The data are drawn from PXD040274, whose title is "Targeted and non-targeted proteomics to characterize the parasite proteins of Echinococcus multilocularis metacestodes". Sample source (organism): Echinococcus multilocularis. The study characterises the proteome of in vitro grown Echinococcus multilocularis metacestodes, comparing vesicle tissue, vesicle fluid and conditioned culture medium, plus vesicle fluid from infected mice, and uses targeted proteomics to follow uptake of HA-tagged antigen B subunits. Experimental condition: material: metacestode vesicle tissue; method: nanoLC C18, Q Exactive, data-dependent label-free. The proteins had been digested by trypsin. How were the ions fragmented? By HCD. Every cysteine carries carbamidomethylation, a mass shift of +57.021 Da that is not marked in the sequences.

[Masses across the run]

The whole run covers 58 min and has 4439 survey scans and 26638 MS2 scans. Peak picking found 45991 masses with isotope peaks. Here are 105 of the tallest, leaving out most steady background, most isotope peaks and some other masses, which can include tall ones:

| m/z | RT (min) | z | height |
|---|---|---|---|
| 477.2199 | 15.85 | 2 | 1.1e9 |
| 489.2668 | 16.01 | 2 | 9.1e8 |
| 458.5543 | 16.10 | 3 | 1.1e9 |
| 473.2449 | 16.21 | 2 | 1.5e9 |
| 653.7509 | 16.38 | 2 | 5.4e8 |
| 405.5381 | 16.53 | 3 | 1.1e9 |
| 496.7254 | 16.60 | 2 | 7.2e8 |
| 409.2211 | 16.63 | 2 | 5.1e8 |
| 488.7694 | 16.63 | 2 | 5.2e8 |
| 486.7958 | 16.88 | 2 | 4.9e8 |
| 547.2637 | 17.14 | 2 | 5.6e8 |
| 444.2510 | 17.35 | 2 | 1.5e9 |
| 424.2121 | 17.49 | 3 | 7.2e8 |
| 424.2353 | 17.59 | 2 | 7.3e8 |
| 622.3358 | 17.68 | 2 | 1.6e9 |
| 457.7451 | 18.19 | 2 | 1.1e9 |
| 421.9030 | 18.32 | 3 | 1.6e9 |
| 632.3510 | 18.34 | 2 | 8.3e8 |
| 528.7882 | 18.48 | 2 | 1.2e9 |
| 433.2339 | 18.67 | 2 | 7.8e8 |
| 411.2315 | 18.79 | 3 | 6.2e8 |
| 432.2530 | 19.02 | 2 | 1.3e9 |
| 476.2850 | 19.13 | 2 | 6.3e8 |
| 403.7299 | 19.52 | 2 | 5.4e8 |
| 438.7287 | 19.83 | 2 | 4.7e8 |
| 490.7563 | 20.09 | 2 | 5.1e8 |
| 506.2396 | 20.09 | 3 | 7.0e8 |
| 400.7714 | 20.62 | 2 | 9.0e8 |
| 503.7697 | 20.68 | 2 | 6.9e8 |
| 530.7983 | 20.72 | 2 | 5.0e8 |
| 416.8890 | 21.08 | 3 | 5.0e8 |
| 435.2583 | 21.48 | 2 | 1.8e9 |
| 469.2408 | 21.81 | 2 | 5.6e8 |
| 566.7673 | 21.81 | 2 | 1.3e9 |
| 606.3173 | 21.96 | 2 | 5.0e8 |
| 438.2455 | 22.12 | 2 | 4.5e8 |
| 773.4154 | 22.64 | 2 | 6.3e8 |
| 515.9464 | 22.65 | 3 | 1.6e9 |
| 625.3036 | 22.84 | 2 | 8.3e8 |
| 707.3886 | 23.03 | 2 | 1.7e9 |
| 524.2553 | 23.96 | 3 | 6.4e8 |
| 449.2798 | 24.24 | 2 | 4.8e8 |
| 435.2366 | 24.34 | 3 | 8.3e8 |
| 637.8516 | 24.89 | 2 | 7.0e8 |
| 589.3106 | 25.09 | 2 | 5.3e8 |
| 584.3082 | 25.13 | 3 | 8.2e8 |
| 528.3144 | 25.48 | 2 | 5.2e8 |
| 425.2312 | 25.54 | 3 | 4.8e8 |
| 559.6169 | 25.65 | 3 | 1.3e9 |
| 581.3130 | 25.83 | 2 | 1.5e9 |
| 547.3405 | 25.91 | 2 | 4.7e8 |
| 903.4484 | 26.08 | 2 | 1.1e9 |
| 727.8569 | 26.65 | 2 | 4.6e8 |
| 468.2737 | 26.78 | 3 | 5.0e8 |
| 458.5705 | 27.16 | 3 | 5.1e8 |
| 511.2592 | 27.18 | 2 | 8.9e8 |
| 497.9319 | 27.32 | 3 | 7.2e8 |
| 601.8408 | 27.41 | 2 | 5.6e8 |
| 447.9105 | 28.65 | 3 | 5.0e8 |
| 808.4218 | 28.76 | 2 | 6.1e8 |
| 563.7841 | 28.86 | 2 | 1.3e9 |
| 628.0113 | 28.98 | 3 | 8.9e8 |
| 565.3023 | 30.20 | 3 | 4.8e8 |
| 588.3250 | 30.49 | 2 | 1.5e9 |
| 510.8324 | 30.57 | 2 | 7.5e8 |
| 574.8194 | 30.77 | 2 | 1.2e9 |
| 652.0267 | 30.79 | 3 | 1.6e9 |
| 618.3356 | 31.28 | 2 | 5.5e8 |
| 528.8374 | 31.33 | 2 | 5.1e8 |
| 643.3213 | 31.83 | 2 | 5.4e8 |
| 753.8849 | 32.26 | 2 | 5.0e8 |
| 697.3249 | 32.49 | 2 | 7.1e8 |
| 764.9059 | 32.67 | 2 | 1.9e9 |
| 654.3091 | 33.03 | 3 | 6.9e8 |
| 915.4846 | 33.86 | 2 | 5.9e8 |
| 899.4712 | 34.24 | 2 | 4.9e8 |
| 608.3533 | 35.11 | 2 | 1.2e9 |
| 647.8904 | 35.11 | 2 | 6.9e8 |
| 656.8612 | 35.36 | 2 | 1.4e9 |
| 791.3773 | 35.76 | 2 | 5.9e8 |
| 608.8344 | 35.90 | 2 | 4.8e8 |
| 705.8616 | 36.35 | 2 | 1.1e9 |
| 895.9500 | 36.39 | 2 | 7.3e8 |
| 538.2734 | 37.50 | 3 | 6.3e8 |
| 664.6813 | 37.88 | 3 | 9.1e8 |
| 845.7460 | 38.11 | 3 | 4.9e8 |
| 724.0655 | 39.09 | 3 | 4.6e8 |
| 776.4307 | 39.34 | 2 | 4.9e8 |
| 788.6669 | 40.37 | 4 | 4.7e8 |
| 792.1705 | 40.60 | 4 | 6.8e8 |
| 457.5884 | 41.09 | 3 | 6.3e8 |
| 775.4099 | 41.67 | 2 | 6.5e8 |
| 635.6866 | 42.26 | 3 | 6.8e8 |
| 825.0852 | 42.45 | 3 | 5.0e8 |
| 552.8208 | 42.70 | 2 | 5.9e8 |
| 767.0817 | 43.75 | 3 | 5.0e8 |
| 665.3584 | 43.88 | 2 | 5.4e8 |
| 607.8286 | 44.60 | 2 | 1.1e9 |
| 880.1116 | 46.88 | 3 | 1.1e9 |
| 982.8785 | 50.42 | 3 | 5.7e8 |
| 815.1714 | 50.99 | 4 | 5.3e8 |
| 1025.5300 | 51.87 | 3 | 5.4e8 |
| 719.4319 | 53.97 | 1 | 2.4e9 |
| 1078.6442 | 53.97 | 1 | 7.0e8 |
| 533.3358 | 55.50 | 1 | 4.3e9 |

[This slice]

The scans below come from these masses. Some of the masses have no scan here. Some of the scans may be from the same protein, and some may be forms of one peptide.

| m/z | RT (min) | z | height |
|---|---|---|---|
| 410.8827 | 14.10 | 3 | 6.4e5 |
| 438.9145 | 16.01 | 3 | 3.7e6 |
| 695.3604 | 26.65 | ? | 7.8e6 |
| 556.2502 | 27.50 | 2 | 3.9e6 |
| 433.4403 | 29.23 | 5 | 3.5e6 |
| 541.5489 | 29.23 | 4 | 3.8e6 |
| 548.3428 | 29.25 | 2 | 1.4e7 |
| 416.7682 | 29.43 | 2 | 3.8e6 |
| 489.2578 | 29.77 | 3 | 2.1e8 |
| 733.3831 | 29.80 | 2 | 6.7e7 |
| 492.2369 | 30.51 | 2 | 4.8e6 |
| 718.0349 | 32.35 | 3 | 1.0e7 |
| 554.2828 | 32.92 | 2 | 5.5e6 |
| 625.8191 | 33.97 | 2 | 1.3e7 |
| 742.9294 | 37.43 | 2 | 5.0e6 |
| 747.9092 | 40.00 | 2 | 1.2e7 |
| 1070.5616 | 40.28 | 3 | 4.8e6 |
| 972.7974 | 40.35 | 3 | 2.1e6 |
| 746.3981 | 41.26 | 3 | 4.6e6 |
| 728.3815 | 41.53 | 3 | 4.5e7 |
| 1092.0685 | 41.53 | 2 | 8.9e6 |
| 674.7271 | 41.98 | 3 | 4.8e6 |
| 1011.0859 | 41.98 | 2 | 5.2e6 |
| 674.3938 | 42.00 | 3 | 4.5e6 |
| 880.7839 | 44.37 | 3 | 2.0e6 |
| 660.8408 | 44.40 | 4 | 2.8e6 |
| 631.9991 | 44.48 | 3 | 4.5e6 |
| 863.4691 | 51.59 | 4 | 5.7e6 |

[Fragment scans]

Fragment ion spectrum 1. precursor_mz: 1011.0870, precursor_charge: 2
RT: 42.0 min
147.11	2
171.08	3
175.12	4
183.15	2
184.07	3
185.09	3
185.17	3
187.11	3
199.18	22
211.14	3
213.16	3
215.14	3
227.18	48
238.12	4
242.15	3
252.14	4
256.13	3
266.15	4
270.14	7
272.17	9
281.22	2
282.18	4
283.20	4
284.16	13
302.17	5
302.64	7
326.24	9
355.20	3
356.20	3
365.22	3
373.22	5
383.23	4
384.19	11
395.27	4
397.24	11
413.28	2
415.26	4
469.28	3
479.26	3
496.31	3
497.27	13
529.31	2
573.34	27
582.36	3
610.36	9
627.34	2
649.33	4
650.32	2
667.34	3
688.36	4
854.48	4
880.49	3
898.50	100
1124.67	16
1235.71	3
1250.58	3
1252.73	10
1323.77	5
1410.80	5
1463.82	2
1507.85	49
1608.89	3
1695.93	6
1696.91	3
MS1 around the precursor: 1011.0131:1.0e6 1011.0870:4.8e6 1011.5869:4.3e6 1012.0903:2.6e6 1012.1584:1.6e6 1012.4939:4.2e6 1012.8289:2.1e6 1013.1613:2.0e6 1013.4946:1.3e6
Peptide call: LLVSTPSAQLIPLDTVTPR (prob. 0.99)
Protein: NAD(+) kinase (A0A068Y620)
Peak annotations: 175.12 y(1), 183.15 int(IP-CO), 185.09 int(PS), 185.17 int(LV-CO), 187.11 int(VS), 199.18 a(2), 211.14 int(IP), 213.16 int(LV), 227.18 b(2), 238.12 int(PSA-H2O), 242.15 int(QL), 256.13 int(PSA), 272.17 y(2), 284.16 int(TVT-H2O), 302.17 int(TVT), 326.24 b(3), 356.20 y(3)-NH3, 373.22 y(3), 384.19 int(PSAQ), 395.27 b(4)-H2O, 413.28 b(4), 496.31 b(5)-H2O, 497.27 int(PSAQL), 573.34 y(5), 610.36 int(PSAQLI), 627.34 int(PLDTVT), 688.36 y(6), 880.49 b(9)-NH3, 898.50 y(8), 1124.67 y(10), 1235.71 y(11)-NH3, 1252.73 y(11), 1323.77 y(12), 1410.80 y(13), 1507.85 y(14), 1608.89 y(15), 1695.93 y(16)

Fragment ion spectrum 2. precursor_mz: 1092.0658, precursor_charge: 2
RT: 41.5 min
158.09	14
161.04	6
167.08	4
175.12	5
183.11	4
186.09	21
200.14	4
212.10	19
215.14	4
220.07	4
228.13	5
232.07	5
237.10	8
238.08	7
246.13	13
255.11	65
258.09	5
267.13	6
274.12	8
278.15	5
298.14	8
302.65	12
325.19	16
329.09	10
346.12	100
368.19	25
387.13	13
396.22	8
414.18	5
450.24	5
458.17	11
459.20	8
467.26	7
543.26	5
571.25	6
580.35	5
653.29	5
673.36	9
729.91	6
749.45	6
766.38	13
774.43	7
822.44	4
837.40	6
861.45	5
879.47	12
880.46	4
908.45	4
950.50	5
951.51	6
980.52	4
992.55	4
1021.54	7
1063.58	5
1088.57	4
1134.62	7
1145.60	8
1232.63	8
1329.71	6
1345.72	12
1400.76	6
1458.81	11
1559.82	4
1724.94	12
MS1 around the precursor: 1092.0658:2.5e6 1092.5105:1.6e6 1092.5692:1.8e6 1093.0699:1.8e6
Peptide call: NACLPNLAALGHSKENILTF (prob. 0.90)
Protein: NADH cytochrome b5 reductase 3 (EmuJ_000865900, A0A068YCN9)
Peak annotations: 158.09 a(2), 186.09 b(2), 267.13 y(2), 325.19 int(LPN), 329.09 b(3)-NH3, 346.12 b(3), 396.22 int(PNLA), 459.20 b(4), 467.26 int(PNLAA), 580.35 int(PNLAAL), 837.40 b(8)-NH3, 950.50 b(18)-NH3++, 951.51 y(8), 1088.57 y(9), 1145.60 y(10), 1232.63 b(12), 1329.71 y(12), 1400.76 y(13), 1724.94 y(16)

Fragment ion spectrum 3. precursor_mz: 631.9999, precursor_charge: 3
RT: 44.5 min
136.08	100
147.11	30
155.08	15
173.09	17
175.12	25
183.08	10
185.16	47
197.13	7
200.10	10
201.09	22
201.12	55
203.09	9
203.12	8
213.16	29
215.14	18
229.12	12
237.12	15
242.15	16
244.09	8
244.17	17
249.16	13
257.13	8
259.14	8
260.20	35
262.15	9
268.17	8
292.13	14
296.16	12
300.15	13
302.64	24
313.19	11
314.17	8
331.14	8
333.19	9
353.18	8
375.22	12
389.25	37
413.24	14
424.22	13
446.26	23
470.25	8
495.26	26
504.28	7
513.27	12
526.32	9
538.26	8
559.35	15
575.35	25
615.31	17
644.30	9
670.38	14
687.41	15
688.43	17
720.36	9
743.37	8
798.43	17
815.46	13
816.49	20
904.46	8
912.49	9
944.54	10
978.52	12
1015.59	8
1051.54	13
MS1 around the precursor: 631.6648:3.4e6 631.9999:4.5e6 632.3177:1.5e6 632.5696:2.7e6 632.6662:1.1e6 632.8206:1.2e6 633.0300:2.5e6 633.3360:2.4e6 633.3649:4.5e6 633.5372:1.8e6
Peptide call: EAIQAMVATYQQIADLK isolated at M+1 (prob. 0.99)
Protein: Endophilin A3 (EmuJ_001064500, A0A068YLA3)
Peak annotations: 136.08 imm(Y), 147.11 y(1), 173.09 a(2), 183.08 b(2)-H2O, 201.09 b(2), 260.20 y(2), 296.16 b(3)-H2O, 300.15 int(IAD), 313.19 int(AIQ), 314.17 b(3), 331.14 int(QAM), 375.22 y(3), 413.24 int(IADL), 424.22 b(4)-H2O, 446.26 y(4), 495.26 b(5)-H2O, 513.27 b(5), 559.35 y(5), 644.30 b(6), 670.38 y(6)-NH3, 687.41 y(6), 743.37 b(7), 798.43 y(7)-NH3, 815.46 y(7), 978.52 y(8)

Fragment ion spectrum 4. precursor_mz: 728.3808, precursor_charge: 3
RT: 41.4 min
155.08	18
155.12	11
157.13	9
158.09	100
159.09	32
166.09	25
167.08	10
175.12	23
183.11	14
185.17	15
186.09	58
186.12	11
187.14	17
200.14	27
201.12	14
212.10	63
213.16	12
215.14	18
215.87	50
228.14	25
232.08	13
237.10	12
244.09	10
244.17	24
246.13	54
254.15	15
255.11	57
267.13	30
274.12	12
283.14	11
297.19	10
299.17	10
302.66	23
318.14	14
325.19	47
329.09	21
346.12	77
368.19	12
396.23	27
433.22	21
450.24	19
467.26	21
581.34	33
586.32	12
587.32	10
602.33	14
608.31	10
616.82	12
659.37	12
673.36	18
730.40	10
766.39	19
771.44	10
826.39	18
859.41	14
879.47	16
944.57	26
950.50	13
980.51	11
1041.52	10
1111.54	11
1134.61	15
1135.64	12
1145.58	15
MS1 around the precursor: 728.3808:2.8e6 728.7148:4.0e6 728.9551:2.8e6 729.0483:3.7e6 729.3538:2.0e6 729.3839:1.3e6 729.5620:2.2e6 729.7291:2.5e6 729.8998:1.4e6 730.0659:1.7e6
The same neutral mass as scan 2, in a different charge state and at about the same time. Recurring here: that scan's b(2), b(3), y(2) and y(10).
Peptide call: NACLPNLAALGHSKENILTF (prob. 0.90)
Protein: NADH cytochrome b5 reductase 3 (EmuJ_000865900, A0A068YCN9)
Peak annotations: 158.09 a(2), 166.09 y(1), 186.09 b(2), 267.13 y(2), 299.17 int(NLA), 325.19 int(LPN), 329.09 b(3)-NH3, 346.12 b(3), 467.26 y(8)-H2O++, 608.31 b(12)-NH3++, 616.82 b(12)++, 950.50 b(18)-NH3++, 1145.58 y(10)

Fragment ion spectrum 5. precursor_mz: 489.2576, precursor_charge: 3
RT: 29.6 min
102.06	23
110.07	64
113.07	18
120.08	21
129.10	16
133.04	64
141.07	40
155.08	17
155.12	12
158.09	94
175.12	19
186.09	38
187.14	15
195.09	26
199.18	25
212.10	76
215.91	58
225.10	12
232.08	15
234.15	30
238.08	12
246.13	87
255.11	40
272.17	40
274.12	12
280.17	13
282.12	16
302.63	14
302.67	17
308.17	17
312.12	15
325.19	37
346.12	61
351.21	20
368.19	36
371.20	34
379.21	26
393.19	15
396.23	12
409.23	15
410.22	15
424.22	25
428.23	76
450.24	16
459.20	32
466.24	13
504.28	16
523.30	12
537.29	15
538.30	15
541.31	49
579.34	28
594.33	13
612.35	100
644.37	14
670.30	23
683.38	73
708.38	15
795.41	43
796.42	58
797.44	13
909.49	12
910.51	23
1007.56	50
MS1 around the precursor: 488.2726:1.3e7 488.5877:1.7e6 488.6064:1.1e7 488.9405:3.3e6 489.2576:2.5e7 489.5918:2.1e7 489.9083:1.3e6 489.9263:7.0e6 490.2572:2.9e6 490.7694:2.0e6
Against scan 2, the neutral mass is about 717.37 Da lighter. The peaks in common include that scan's b(2), b(3) and b(4). Moved by the same mass: scan 2's y(8) to 234.15 (y(2) here), y(9) to 371.20 (y(3) here), y(10) to 428.23 (y(4) here), y(12) to 612.35 (y(6) here), y(13) to 683.38 (y(7) here).
Peptide call: NACLPNLAALGHSK (prob. 0.99)
Protein: NADH cytochrome b5 reductase 3 (EmuJ_000865900, A0A068YCN9)
Peak annotations: 110.07 imm(H), 129.10 y(1)-H2O, 133.04 imm(C(cam)), 158.09 a(2), 186.09 b(2), 195.09 int(GH), 212.10 int(PN), 225.10 int(HS), 232.08 int(AC), 234.15 y(2), 246.13 int(CL-CO), 274.12 int(CL), 282.12 int(GHS), 308.17 int(LGH), 325.19 int(LPN), 346.12 b(3), 371.20 y(3), 396.23 int(PNLA), 428.23 y(4), 459.20 b(4), 504.28 y(10)++, 523.30 y(5)-H2O, 541.31 y(5), 594.33 y(6)-H2O, 612.35 y(6), 670.30 b(6), 683.38 y(7), 910.51 y(9), 1007.56 y(10)

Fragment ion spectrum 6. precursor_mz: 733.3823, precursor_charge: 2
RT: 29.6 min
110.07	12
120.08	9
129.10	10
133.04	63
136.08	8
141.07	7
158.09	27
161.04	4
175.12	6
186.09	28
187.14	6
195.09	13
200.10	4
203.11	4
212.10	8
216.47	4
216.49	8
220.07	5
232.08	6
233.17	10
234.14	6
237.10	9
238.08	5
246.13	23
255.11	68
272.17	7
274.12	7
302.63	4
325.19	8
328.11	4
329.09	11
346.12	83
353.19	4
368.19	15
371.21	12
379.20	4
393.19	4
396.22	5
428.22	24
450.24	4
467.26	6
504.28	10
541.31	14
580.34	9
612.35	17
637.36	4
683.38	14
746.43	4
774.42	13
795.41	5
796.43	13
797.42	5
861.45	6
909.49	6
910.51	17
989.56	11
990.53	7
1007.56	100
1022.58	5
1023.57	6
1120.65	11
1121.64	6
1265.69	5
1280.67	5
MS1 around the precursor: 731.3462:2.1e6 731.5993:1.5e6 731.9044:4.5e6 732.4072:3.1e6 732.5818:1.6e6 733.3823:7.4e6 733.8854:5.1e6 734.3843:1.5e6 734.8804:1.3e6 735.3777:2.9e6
The same neutral mass as scan 5, in a different charge state and at about the same time. Shared peaks include scan 5's y(3), y(4), y(5), y(6), y(7), y(9), y(10) and y(10)++.
Peptide call: NACLPNLAALGHSK (prob. 0.99)
Protein: NADH cytochrome b5 reductase 3 (EmuJ_000865900, A0A068YCN9)
Peak annotations: 110.07 imm(H), 129.10 y(1)-H2O, 133.04 imm(C(cam)), 158.09 a(2), 186.09 b(2), 195.09 int(GH), 212.10 int(PN), 232.08 int(AC), 234.14 y(2), 246.13 int(CL-CO), 274.12 int(CL), 325.19 int(LPN), 328.11 b(3)-H2O, 329.09 b(3)-NH3, 346.12 b(3), 353.19 y(3)-H2O, 371.21 y(3), 396.22 int(PNLA), 428.22 y(4), 467.26 int(PNLAA), 504.28 y(10)++, 541.31 y(5), 580.34 int(PNLAAL), 612.35 y(6), 683.38 y(7), 910.51 y(9), 989.56 y(10)-H2O, 990.53 y(10)-NH3, 1007.56 y(10), 1120.65 y(11), 1280.67 y(12)

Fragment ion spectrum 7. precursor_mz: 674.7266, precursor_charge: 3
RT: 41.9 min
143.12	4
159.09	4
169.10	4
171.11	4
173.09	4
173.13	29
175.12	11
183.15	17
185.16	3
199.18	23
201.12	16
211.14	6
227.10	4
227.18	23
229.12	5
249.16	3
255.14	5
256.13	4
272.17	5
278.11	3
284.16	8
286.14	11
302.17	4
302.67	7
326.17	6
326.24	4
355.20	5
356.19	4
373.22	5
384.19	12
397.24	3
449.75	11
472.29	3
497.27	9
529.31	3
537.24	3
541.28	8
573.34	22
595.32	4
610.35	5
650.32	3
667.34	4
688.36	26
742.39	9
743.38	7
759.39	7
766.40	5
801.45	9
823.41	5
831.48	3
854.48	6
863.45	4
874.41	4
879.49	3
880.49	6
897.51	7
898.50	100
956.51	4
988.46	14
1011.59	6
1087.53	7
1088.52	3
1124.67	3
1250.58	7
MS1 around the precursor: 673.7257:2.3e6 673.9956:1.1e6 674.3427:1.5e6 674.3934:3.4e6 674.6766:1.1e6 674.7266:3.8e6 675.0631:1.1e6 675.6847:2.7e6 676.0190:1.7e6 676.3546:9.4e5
Peptide call: LLVSTPSAQLIPLDTVTPR isolated at M+1 (prob. 0.99)
Protein: NAD(+) kinase (A0A068Y620)
Peak annotations: 173.13 int(TV-CO), 175.12 y(1), 183.15 int(IP-CO), 199.18 a(2), 201.12 int(TV), 211.14 int(IP), 227.18 b(2), 229.12 int(LD), 255.14 y(2)-NH3, 256.13 int(PSA), 272.17 y(2), 284.16 int(TVT-H2O), 286.14 int(STP), 302.17 int(TVT), 326.17 int(PLD), 326.24 b(3), 356.19 y(3)-NH3, 373.22 y(3), 384.19 int(PSAQ), 449.75 y(8)++, 472.29 y(4), 497.27 int(PSAQL), 573.34 y(5), 610.35 int(PSAQLI), 688.36 y(6), 801.45 y(7), 879.49 b(9)-H2O, 880.49 b(9)-NH3, 897.51 b(9), 898.50 y(8), 1011.59 y(9), 1124.67 y(10)

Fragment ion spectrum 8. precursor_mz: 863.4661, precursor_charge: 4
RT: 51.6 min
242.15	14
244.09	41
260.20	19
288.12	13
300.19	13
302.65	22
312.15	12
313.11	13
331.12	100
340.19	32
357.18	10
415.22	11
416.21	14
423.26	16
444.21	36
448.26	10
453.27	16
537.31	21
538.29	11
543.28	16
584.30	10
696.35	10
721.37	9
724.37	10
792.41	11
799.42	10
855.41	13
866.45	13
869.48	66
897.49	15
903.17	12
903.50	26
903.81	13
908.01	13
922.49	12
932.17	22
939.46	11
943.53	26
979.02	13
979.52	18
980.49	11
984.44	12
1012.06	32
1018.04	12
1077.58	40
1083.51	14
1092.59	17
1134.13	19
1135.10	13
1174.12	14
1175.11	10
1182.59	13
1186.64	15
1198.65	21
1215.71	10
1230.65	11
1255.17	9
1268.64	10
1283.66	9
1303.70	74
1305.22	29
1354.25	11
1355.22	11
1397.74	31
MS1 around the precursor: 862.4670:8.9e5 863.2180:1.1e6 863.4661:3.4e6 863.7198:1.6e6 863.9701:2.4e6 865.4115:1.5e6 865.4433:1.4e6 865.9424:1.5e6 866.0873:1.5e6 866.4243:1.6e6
Peptide call: LVSDQISTPLEIMHAWQERPLEILINYIK isolated at M+1 (prob. 0.98)
Protein: Uridine phosphorylase 1 (EmuJ_000734400, A0A068Y5H2)
Peak annotations: 260.20 y(2), 300.19 b(3), 313.11 int(SDQ-H2O), 331.12 int(SDQ), 340.19 int(PLE), 357.18 int(DQI), 415.22 b(4), 423.26 y(3), 444.21 int(SDQI), 537.31 y(4), 543.28 b(5), 721.37 int(PLEIMH), 799.42 y(19)+++, 869.48 y(21)+++, 903.17 y(22)+++, 903.50 y(22)+++ M+1, 908.01 y(14)++, 932.17 y(23)+++, 943.53 y(15)++, 1012.06 y(16)++, 1077.58 y(17)++, 1134.13 y(18)++, 1198.65 y(19)++, 1255.17 y(20)++, 1303.70 y(21)++, 1354.25 y(22)++, 1397.74 y(23)++

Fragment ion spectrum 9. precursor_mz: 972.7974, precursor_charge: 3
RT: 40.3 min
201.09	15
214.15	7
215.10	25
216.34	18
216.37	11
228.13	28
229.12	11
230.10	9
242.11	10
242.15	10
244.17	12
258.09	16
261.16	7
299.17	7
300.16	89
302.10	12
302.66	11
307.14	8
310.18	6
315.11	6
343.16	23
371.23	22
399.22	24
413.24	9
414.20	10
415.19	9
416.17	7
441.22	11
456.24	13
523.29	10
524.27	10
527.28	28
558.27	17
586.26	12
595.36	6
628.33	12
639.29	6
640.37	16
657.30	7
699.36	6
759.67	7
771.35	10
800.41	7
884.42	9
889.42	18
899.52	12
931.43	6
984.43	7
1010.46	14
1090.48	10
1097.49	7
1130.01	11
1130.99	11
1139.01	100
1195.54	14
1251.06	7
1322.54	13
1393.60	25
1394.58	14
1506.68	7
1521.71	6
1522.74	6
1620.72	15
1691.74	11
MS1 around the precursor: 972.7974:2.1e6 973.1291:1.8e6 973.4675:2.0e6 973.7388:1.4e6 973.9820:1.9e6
Peptide call: ALDVQLPCGTGLANIACASDRYEMYK (prob. 0.99)
Protein: Uridine phosphorylase 1 (EmuJ_000734400, A0A068Y5H2)
Peak annotations: 214.15 int(QL-CO), 215.10 int(DV), 228.13 int(VQ), 229.12 int(LD), 230.10 int(PC-CO), 242.15 int(QL), 258.09 int(PC), 299.17 int(LAN), 300.16 b(3), 310.18 y(2), 315.11 int(PCG), 343.16 int(DVQ), 371.23 a(4), 399.22 b(4), 441.22 y(3), 456.24 int(LDVQ), 527.28 b(5), 586.26 int(PCGTGL), 640.37 b(6), 889.42 y(6), 931.43 y(16)++, 1010.46 y(18)++, 1090.48 y(19)++, 1130.01 y(20)-H2O++, 1139.01 y(20)++, 1195.54 y(21)++, 1251.06 y(22)-NH3++, 1322.54 y(10), 1393.60 y(11), 1506.68 y(12), 1620.72 y(13), 1691.74 y(14)

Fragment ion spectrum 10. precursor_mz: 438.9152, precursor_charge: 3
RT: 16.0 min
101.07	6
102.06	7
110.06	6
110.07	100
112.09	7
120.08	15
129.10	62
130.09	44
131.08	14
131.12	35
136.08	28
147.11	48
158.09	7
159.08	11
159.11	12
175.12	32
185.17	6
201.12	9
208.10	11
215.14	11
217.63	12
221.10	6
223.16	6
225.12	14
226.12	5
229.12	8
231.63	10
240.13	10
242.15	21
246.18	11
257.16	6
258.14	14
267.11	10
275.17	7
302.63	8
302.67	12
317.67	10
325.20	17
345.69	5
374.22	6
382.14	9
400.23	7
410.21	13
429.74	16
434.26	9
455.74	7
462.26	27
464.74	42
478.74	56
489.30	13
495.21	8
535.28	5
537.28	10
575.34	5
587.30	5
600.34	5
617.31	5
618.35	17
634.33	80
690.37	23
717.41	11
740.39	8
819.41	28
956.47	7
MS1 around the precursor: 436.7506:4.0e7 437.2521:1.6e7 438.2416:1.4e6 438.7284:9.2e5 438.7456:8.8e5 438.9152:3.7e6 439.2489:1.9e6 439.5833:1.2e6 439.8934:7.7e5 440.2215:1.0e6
Peptide call: RPAHLDEHLVK (prob. 0.99)
Protein: Uridine phosphorylase 1 (EmuJ_000734400, A0A068Y5H2)
Peak annotations: 102.06 imm(E), 110.07 imm(H), 112.09 imm(R-NH3), 129.10 y(1)-H2O, 130.09 y(1)-NH3, 147.11 y(1), 231.63 b(4)++, 246.18 y(2), 325.20 b(3), 345.69 b(6)++, 382.14 int(DEH), 410.21 b(7)++, 434.26 a(4), 462.26 b(4), 478.74 b(8)++, 535.28 b(9)++, 575.34 b(5), 690.37 b(6), 740.39 y(6), 819.41 b(7), 956.47 b(8)

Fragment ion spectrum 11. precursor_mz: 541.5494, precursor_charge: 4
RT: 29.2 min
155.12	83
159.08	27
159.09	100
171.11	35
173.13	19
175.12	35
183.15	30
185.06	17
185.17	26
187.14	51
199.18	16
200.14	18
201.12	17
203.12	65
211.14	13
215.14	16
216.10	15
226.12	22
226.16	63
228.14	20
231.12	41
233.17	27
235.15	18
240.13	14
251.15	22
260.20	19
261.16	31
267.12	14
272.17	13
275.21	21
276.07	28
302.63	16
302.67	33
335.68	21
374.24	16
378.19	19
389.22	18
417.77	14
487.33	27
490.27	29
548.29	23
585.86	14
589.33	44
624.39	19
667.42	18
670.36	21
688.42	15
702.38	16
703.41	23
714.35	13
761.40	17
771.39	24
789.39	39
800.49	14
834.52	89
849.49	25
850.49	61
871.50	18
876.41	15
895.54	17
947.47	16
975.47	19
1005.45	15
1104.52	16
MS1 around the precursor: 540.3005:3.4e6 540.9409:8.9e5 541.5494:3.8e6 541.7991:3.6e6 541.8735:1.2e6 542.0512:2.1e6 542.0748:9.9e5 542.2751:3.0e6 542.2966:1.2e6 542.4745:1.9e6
Peptide call: VYREPGSWEPKPLHLNLK (prob. 0.99)
Protein: Geranylgeranyl pyrophosphate synthase (A0A068Y656)
Peak annotations: 159.09 imm(W), 235.15 a(2), 260.20 y(2), 374.24 y(3), 417.77 y(7)++, 487.33 y(4), 548.29 b(4), 585.86 y(10)-H2O++, 624.39 y(5), 688.42 int(PLHLNL), 761.40 b(13)-H2O++, 771.39 b(7)-H2O, 789.39 b(7), 834.52 y(7), 975.47 b(8), 1104.52 b(9)
Likely also present: VMFIVTGANK (2+), giving 231.12 b(2), 261.16 y(2), 378.19 b(3), 389.22 y(4), 490.27 y(5), 589.33 y(6), 849.49 y(8)

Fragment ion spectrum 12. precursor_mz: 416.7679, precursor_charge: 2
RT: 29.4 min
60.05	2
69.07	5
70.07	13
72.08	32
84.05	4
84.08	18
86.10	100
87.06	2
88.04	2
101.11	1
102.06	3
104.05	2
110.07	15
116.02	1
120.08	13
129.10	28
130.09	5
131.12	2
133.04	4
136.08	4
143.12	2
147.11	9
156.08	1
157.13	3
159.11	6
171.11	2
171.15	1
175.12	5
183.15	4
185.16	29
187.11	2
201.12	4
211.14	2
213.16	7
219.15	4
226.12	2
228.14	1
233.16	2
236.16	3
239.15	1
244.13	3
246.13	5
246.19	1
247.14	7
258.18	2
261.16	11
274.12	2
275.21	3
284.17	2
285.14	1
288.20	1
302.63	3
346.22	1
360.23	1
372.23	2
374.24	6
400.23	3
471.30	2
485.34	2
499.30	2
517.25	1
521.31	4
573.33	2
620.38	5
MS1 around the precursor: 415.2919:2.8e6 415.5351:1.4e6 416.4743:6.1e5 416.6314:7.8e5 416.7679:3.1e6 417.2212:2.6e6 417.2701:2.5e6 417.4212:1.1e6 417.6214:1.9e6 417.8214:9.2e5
Peptide call: IVTKMLK (prob. 0.35)
Protein: Regulator of nonsense transcripts 1 (EmuJ_001040700, A0A068YKJ8), if the peptide is right
Peak annotations: 72.08 imm(V), 84.08 imm(K-NH3), 86.10 imm(L/I), 101.11 imm(K), 104.05 imm(M), 129.10 y(1)-H2O, 130.09 y(1)-NH3, 147.11 y(1), 185.16 a(2), 201.12 int(VT), 213.16 b(2), 360.23 y(6)++, 573.33 b(5), 620.38 y(5)

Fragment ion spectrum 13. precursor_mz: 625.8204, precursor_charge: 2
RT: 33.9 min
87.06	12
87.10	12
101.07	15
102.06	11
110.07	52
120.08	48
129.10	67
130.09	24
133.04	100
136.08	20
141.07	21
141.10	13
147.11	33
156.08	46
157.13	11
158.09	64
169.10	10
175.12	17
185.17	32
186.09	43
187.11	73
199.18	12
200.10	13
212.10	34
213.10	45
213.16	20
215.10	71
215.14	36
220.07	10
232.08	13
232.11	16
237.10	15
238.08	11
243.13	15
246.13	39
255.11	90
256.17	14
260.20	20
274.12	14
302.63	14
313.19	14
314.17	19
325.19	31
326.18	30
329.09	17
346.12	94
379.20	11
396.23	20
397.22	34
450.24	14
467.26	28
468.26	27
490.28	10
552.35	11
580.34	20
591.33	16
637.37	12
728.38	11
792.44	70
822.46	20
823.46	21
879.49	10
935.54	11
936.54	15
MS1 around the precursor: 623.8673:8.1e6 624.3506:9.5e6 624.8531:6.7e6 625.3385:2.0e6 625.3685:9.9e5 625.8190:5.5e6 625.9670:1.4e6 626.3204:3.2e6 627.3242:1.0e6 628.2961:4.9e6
Relative to scan 6, the neutral mass is about 215.12 Da lighter. Shared peaks include that scan's b(2) and b(3). Shifted by that mass: scan 6's y(3) to 156.08 (y(1) here), y(4) to 213.10 (y(2) here), y(5) to 326.18 (y(3) here), y(6) to 397.22 (y(4) here), y(7) to 468.26 (y(5) here).
Peptide call: NACLPNLAALGH (prob. 0.99)
Protein: NADH cytochrome b5 reductase 3 (EmuJ_000865900, A0A068YCN9)
Peak annotations: 87.06 a(1), 110.07 imm(H), 133.04 imm(C(cam)), 156.08 y(1), 158.09 a(2), 186.09 b(2), 213.10 y(2), 256.17 int(LAA), 313.19 int(AALG), 325.19 int(LPN), 326.18 y(3), 329.09 b(3)-NH3, 346.12 b(3), 396.23 int(PNLA), 397.22 y(4), 467.26 int(PNLAA), 468.26 y(5), 580.34 int(PNLAAL), 792.44 y(8)

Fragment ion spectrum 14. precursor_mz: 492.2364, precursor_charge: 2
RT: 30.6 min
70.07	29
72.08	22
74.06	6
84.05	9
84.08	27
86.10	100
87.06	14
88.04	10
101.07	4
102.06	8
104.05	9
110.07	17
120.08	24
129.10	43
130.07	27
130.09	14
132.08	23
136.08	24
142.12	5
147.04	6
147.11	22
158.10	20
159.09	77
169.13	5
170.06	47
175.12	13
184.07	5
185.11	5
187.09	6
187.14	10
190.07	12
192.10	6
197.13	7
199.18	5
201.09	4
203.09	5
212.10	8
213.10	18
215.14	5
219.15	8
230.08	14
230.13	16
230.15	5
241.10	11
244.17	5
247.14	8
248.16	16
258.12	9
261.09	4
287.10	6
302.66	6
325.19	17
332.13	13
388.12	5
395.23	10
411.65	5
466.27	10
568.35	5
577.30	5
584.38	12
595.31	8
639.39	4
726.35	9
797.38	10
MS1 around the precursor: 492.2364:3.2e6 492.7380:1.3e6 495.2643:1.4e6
Peptide call: WAMEAFTK (prob. 0.99)
Protein: Endophilin A3 (EmuJ_001064500, A0A068YLA3)
Peak annotations: 74.06 imm(T), 84.05 imm(E-H2O), 84.08 imm(K-NH3), 102.06 imm(E), 104.05 imm(M), 120.08 imm(F), 129.10 y(1)-H2O, 130.09 y(1)-NH3, 147.11 y(1), 159.09 imm(W), 230.13 a(2), 230.15 y(2)-H2O, 248.16 y(2), 258.12 b(2), 332.13 int(AME), 395.23 y(3), 466.27 y(4), 577.30 y(5)-H2O, 595.31 y(5), 726.35 y(6), 797.38 y(7)

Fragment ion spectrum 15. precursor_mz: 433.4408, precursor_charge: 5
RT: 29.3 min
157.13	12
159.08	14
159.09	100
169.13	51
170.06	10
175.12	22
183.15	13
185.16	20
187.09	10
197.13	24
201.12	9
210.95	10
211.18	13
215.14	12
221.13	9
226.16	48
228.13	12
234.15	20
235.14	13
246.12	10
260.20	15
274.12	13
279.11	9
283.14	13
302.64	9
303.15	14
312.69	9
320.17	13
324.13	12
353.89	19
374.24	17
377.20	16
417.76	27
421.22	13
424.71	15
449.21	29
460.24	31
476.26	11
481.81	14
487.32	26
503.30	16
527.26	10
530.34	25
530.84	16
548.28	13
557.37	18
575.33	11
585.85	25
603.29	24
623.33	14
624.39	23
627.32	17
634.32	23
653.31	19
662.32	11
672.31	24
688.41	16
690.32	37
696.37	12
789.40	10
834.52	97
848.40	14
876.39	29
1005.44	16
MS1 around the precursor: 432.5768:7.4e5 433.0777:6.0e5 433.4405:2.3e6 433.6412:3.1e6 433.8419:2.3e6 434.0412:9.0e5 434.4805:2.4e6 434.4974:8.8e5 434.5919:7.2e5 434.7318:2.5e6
The same neutral mass as scan 11, at another charge and at about the same time. Recurring here: that scan's b(4), b(7), y(2), y(3), y(4), y(5), y(7) and y(7)++.
Peptide call: VYREPGSWEPKPLHLNLK (prob. 0.99)
Protein: Geranylgeranyl pyrophosphate synthase (A0A068Y656)
Peak annotations: 159.09 imm(W), 235.14 a(2), 260.20 y(2), 312.69 y(5)++, 353.89 y(9)+++, 374.24 y(3), 417.76 y(7)++, 449.21 int(YRE), 481.81 y(8)++, 487.32 y(4), 530.34 y(9)++, 548.28 b(4), 575.33 int(PLHLN), 585.85 y(10)-H2O++, 624.39 y(5), 627.32 b(5)-H2O, 688.41 int(PLHLNL), 789.40 b(7), 834.52 y(7)

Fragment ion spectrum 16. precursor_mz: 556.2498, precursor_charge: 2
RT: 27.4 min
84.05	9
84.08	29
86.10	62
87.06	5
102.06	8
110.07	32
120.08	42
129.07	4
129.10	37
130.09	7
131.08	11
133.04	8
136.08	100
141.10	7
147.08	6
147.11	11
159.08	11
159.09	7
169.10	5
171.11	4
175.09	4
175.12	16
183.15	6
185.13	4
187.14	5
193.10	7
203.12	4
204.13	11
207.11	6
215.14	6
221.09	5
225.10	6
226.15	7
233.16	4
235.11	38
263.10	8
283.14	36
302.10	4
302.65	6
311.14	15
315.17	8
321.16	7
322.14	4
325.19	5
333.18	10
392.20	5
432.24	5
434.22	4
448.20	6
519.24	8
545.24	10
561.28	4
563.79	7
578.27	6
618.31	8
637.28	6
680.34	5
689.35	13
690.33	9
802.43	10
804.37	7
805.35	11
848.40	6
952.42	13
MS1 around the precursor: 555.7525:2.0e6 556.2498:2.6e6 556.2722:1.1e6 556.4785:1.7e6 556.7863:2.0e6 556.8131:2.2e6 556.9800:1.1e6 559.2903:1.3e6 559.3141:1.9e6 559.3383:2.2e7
Peptide call: DFADDLTEGK isolated at M+1 (prob. 0.70)
Protein: Geranylgeranyl pyrophosphate synthase (A0A068Y656), if the peptide is right
Peak annotations: 84.05 imm(E-H2O), 84.08 imm(K-NH3), 86.10 imm(L/I), 102.06 imm(E), 120.08 imm(F), 129.10 y(1)-H2O, 130.09 y(1)-NH3, 147.11 y(1), 204.13 y(2), 235.11 a(2), 263.10 b(2), 302.10 int(ADD), 315.17 y(3)-H2O, 333.18 y(3), 434.22 y(4), 848.40 y(8)

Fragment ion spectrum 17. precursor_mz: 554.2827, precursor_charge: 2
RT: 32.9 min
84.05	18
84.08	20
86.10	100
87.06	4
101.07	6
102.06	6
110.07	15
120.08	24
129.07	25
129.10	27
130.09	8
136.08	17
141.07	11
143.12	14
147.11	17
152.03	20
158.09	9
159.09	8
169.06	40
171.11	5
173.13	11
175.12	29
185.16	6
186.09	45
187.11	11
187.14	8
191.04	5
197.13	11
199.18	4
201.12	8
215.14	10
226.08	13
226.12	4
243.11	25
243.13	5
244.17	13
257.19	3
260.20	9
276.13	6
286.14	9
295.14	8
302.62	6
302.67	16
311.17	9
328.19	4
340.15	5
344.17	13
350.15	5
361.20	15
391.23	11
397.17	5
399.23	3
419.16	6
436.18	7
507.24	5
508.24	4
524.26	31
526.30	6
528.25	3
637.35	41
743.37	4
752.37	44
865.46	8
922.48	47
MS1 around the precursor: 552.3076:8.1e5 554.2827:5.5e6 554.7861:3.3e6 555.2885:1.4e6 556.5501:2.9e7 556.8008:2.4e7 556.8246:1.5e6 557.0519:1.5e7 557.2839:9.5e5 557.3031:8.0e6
Peptide call: GQGLDIYWR (prob. 0.99)
Protein: Geranylgeranyl pyrophosphate synthase (A0A068Y656)
Peak annotations: 84.05 imm(Q-NH3), 86.10 imm(L/I), 101.07 imm(Q), 136.08 imm(Y), 143.12 int(GL-CO), 158.09 a(2), 159.09 imm(W), 169.06 b(2)-NH3, 171.11 int(GL), 175.12 y(1), 186.09 b(2), 226.08 b(3)-NH3, 243.11 b(3), 286.14 int(GLD), 344.17 y(2)-NH3, 350.15 int(YW), 361.20 y(2), 399.23 int(GLDI), 507.24 y(3)-NH3, 524.26 y(3), 637.35 y(4), 752.37 y(5), 865.46 y(6), 922.48 y(7)

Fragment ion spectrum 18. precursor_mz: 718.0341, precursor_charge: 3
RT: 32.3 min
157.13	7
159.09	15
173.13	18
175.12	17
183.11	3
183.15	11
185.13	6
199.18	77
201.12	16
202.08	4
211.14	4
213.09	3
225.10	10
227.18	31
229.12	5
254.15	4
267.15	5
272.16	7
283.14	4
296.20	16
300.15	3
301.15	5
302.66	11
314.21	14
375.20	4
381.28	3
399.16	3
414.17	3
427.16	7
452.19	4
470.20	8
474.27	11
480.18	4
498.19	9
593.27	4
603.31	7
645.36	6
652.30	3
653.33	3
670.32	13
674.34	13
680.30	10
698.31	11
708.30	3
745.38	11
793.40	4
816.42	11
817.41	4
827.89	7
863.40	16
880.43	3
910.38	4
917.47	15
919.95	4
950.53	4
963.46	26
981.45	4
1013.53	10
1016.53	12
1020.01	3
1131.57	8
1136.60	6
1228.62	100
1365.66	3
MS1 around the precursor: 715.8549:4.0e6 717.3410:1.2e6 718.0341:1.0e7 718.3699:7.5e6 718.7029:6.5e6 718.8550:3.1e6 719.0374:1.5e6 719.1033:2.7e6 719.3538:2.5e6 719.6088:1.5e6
Peptide call: LLSLASDSHPDVTAAAEVAER (prob. 0.99)
Protein: NAD(+) kinase (A0A068Y620)
Peak annotations: 157.13 int(LA-CO), 173.13 int(LS-CO), 175.12 y(1), 183.11 int(LS-H2O), 185.13 int(LA), 199.18 a(2), 201.12 int(LS), 213.09 int(PD), 225.10 int(SH), 227.18 b(2), 229.12 int(EV), 254.15 int(SLA-H2O), 272.16 int(SLA), 296.20 b(3)-H2O, 300.15 int(AEV), 314.21 b(3), 375.20 y(3), 427.16 int(SDSH), 474.27 y(4), 603.31 y(5), 674.34 y(6), 745.38 y(7), 816.42 y(8), 827.89 y(16)++, 863.40 y(17)++, 917.47 y(9), 919.95 y(18)++, 963.46 y(19)++, 1016.53 y(10), 1020.01 y(20)++, 1131.57 y(11), 1228.62 y(12), 1365.66 y(13)

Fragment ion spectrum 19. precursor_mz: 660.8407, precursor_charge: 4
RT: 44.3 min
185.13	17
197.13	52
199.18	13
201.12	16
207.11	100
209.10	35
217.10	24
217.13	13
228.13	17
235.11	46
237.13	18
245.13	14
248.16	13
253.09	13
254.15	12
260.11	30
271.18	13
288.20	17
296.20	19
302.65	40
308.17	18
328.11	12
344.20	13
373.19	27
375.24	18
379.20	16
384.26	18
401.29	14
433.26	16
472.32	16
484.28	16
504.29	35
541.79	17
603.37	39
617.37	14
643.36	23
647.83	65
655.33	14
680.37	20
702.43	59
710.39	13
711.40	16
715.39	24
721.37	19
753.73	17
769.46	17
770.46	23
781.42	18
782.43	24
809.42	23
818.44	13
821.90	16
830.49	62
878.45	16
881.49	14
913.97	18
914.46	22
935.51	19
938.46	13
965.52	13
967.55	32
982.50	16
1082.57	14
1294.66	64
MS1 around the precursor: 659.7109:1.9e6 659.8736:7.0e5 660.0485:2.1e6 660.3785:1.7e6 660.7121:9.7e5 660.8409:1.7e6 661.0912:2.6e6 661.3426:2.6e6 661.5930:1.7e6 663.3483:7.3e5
Peptide call: FSFPVVHAINSFPDDHQVMAILR (prob. 0.99)
Protein: Geranylgeranyl pyrophosphate synthase (A0A068Y656)
Peak annotations: 185.13 int(AI), 197.13 int(PV), 207.11 a(2), 209.10 int(HA), 217.10 b(2)-H2O, 217.13 int(FP-CO), 228.13 int(IN), 235.11 b(2), 237.13 int(VH), 245.13 int(FP), 253.09 int(DH), 271.18 y(2)-NH3, 288.20 y(2), 296.20 int(PVV), 308.17 int(VHA), 328.11 int(PDD), 344.20 int(FPV), 384.26 y(3)-NH3, 401.29 y(3), 433.26 int(PVVH), 472.32 y(4), 484.28 y(8)++, 504.29 int(PVVHA), 541.79 y(9)++, 603.37 y(5), 617.37 int(PVVHAI), 647.83 y(11)++, 655.33 y(17)+++, 702.43 y(6), 721.37 y(12)++, 753.73 y(20)+++, 821.90 y(14)++, 830.49 y(7), 878.45 y(15)++, 913.97 y(16)++, 967.55 y(8), 982.50 y(17)++, 1082.57 y(9), 1294.66 y(11)

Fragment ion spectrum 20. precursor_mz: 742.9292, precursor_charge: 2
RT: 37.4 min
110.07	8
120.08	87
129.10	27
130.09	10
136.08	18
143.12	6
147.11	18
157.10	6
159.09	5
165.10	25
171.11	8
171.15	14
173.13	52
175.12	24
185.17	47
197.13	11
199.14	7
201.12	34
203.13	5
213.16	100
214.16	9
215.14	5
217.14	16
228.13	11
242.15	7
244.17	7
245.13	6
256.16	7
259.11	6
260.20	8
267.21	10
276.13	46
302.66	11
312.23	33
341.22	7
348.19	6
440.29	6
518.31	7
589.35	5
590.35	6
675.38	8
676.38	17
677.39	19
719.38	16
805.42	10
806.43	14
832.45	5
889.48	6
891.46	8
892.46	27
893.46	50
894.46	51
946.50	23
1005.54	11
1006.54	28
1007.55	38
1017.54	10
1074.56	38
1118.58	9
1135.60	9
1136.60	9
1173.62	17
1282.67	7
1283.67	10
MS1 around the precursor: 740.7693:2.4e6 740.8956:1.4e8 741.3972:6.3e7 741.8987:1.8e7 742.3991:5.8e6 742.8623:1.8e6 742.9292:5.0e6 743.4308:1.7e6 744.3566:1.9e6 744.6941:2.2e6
Peptide call: VLVVGAGGIGCELLK (prob. 0.95)
Protein: SUMO-activating enzyme subunit (EmuJ_001145300, A0A068YNS2)
Peak annotations: 129.10 y(1)-H2O, 130.09 y(1)-NH3, 147.11 y(1), 185.17 a(2), 213.16 b(2), 228.13 int(VGA), 256.16 int(VVG), 260.20 y(2), 312.23 b(3), 719.38 y(6), 832.45 y(7), 889.48 y(8), 946.50 y(9), 1017.54 y(10), 1074.56 y(11), 1173.62 y(12)

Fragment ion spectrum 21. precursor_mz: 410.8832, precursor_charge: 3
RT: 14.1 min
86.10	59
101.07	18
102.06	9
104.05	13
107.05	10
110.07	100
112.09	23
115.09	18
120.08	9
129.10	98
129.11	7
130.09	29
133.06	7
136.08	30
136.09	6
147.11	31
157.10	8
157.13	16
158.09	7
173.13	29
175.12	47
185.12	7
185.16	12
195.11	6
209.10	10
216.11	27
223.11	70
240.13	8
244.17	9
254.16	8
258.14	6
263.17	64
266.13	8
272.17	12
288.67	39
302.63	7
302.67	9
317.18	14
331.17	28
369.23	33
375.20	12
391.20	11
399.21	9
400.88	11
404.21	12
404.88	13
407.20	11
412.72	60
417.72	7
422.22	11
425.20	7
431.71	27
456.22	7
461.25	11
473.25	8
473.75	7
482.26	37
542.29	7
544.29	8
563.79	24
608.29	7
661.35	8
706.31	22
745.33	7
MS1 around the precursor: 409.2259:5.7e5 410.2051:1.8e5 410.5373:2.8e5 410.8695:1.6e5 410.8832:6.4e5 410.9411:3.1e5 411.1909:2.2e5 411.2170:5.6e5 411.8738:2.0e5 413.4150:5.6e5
Peptide call: SYRPSDRPPR (prob. 0.99)
Protein: PERQ amino acid rich with GYF domain containing protein (EmuJ_000075400, A0A087VXK1)
Peak annotations: 112.09 imm(R-NH3), 129.11 imm(R), 136.08 imm(Y), 158.09 y(1)-NH3, 175.12 y(1), 185.12 y(3)++, 223.11 a(2), 254.16 y(2)-H2O, 263.17 y(4)++, 272.17 y(2), 369.23 y(3), 404.21 y(7)-NH3++, 404.88 prec-H2O+++, 407.20 b(3), 412.72 y(7)++, 431.71 b(7)++, 456.22 int(RPSD), 482.26 y(8)-NH3++, 563.79 y(9)-NH3++, 706.31 b(6)

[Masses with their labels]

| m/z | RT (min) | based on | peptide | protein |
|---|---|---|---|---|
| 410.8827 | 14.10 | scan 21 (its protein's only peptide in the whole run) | SYRPSDRPPR | PERQ amino acid rich with GYF domain containing protein (A0A087VXK1) (rests on one peptide) |
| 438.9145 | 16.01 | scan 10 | RPAHLDEHLVK | Uridine phosphorylase 1 (A0A068Y5H2) |
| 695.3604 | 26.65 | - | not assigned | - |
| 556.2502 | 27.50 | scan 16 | DFADDLTEGK isolated at M+1 (uncertain) | Geranylgeranyl pyrophosphate synthase (A0A068Y656), if the peptide is right |
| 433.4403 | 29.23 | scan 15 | VYREPGSWEPKPLHLNLK | Geranylgeranyl pyrophosphate synthase (A0A068Y656) |
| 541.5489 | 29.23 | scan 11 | VYREPGSWEPKPLHLNLK | Geranylgeranyl pyrophosphate synthase (A0A068Y656) |
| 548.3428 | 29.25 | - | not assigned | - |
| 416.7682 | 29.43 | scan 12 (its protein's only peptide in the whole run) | IVTKMLK (only a guess) | Regulator of nonsense transcripts 1 (A0A068YKJ8), if the peptide is right (rests on one peptide) |
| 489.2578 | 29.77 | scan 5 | NACLPNLAALGHSK | NADH cytochrome b5 reductase 3 (A0A068YCN9) |
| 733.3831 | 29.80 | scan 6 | NACLPNLAALGHSK | NADH cytochrome b5 reductase 3 (A0A068YCN9) |
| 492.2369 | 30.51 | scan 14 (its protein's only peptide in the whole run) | WAMEAFTK | Endophilin A3 (A0A068YLA3) (rests on one peptide) |
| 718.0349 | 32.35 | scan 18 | LLSLASDSHPDVTAAAEVAER | NAD(+) kinase (A0A068Y620) |
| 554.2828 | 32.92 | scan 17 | GQGLDIYWR | Geranylgeranyl pyrophosphate synthase (A0A068Y656) |
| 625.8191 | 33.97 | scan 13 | NACLPNLAALGH | NADH cytochrome b5 reductase 3 (A0A068YCN9) |
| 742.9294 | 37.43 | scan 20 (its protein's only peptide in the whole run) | VLVVGAGGIGCELLK | SUMO-activating enzyme subunit (A0A068YNS2) (rests on one peptide) |
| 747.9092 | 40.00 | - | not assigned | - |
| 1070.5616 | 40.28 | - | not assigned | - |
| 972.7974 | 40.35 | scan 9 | ALDVQLPCGTGLANIACASDRYEMYK | Uridine phosphorylase 1 (A0A068Y5H2) |
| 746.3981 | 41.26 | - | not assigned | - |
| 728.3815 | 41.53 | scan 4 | NACLPNLAALGHSKENILTF | NADH cytochrome b5 reductase 3 (A0A068YCN9) |
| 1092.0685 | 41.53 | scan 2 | NACLPNLAALGHSKENILTF | NADH cytochrome b5 reductase 3 (A0A068YCN9) |
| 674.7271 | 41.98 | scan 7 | LLVSTPSAQLIPLDTVTPR isolated at M+1 | NAD(+) kinase (A0A068Y620) |
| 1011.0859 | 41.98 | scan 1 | LLVSTPSAQLIPLDTVTPR | NAD(+) kinase (A0A068Y620) |
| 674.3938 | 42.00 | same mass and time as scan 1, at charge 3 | LLVSTPSAQLIPLDTVTPR | NAD(+) kinase (A0A068Y620) |
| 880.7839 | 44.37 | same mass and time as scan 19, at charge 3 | FSFPVVHAINSFPDDHQVMAILR | Geranylgeranyl pyrophosphate synthase (A0A068Y656) |
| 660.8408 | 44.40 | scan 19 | FSFPVVHAINSFPDDHQVMAILR | Geranylgeranyl pyrophosphate synthase (A0A068Y656) |
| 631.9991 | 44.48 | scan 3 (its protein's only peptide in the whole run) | EAIQAMVATYQQIADLK isolated at M+1 | Endophilin A3 (A0A068YLA3) (rests on one peptide) |
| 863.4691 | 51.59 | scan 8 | LVSDQISTPLEIMHAWQERPLEILINYIK isolated at M+1 | Uridine phosphorylase 1 (A0A068Y5H2) |

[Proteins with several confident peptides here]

- Scans 1, 7 and 18: 2 peptides of NAD(+) kinase (A0A068Y620). These scans cover residues 175-193 and 288-308 of its 395 residues.
- Scans 2, 4, 5, 6 and 13: 3 peptides of NADH cytochrome b5 reductase 3 (EmuJ_000865900, A0A068YCN9). These scans cover residues 309-328 of its 328 residues.
- Scans 3 and 14: 2 peptides of Endophilin A3 (EmuJ_001064500, A0A068YLA3). These scans cover residues 92-108 and 212-219 of its 338 residues.
- Scans 8, 9 and 10: 3 peptides of Uridine phosphorylase 1 (EmuJ_000734400, A0A068Y5H2). These scans cover residues 112-137, 216-226 and 315-343 of its 346 residues.
- Scans 11, 15, 17 and 19: 3 peptides of Geranylgeranyl pyrophosphate synthase (A0A068Y656). These scans cover residues 99-107, 187-209 and 268-285 of its 312 residues. Scan 16 may belong here too.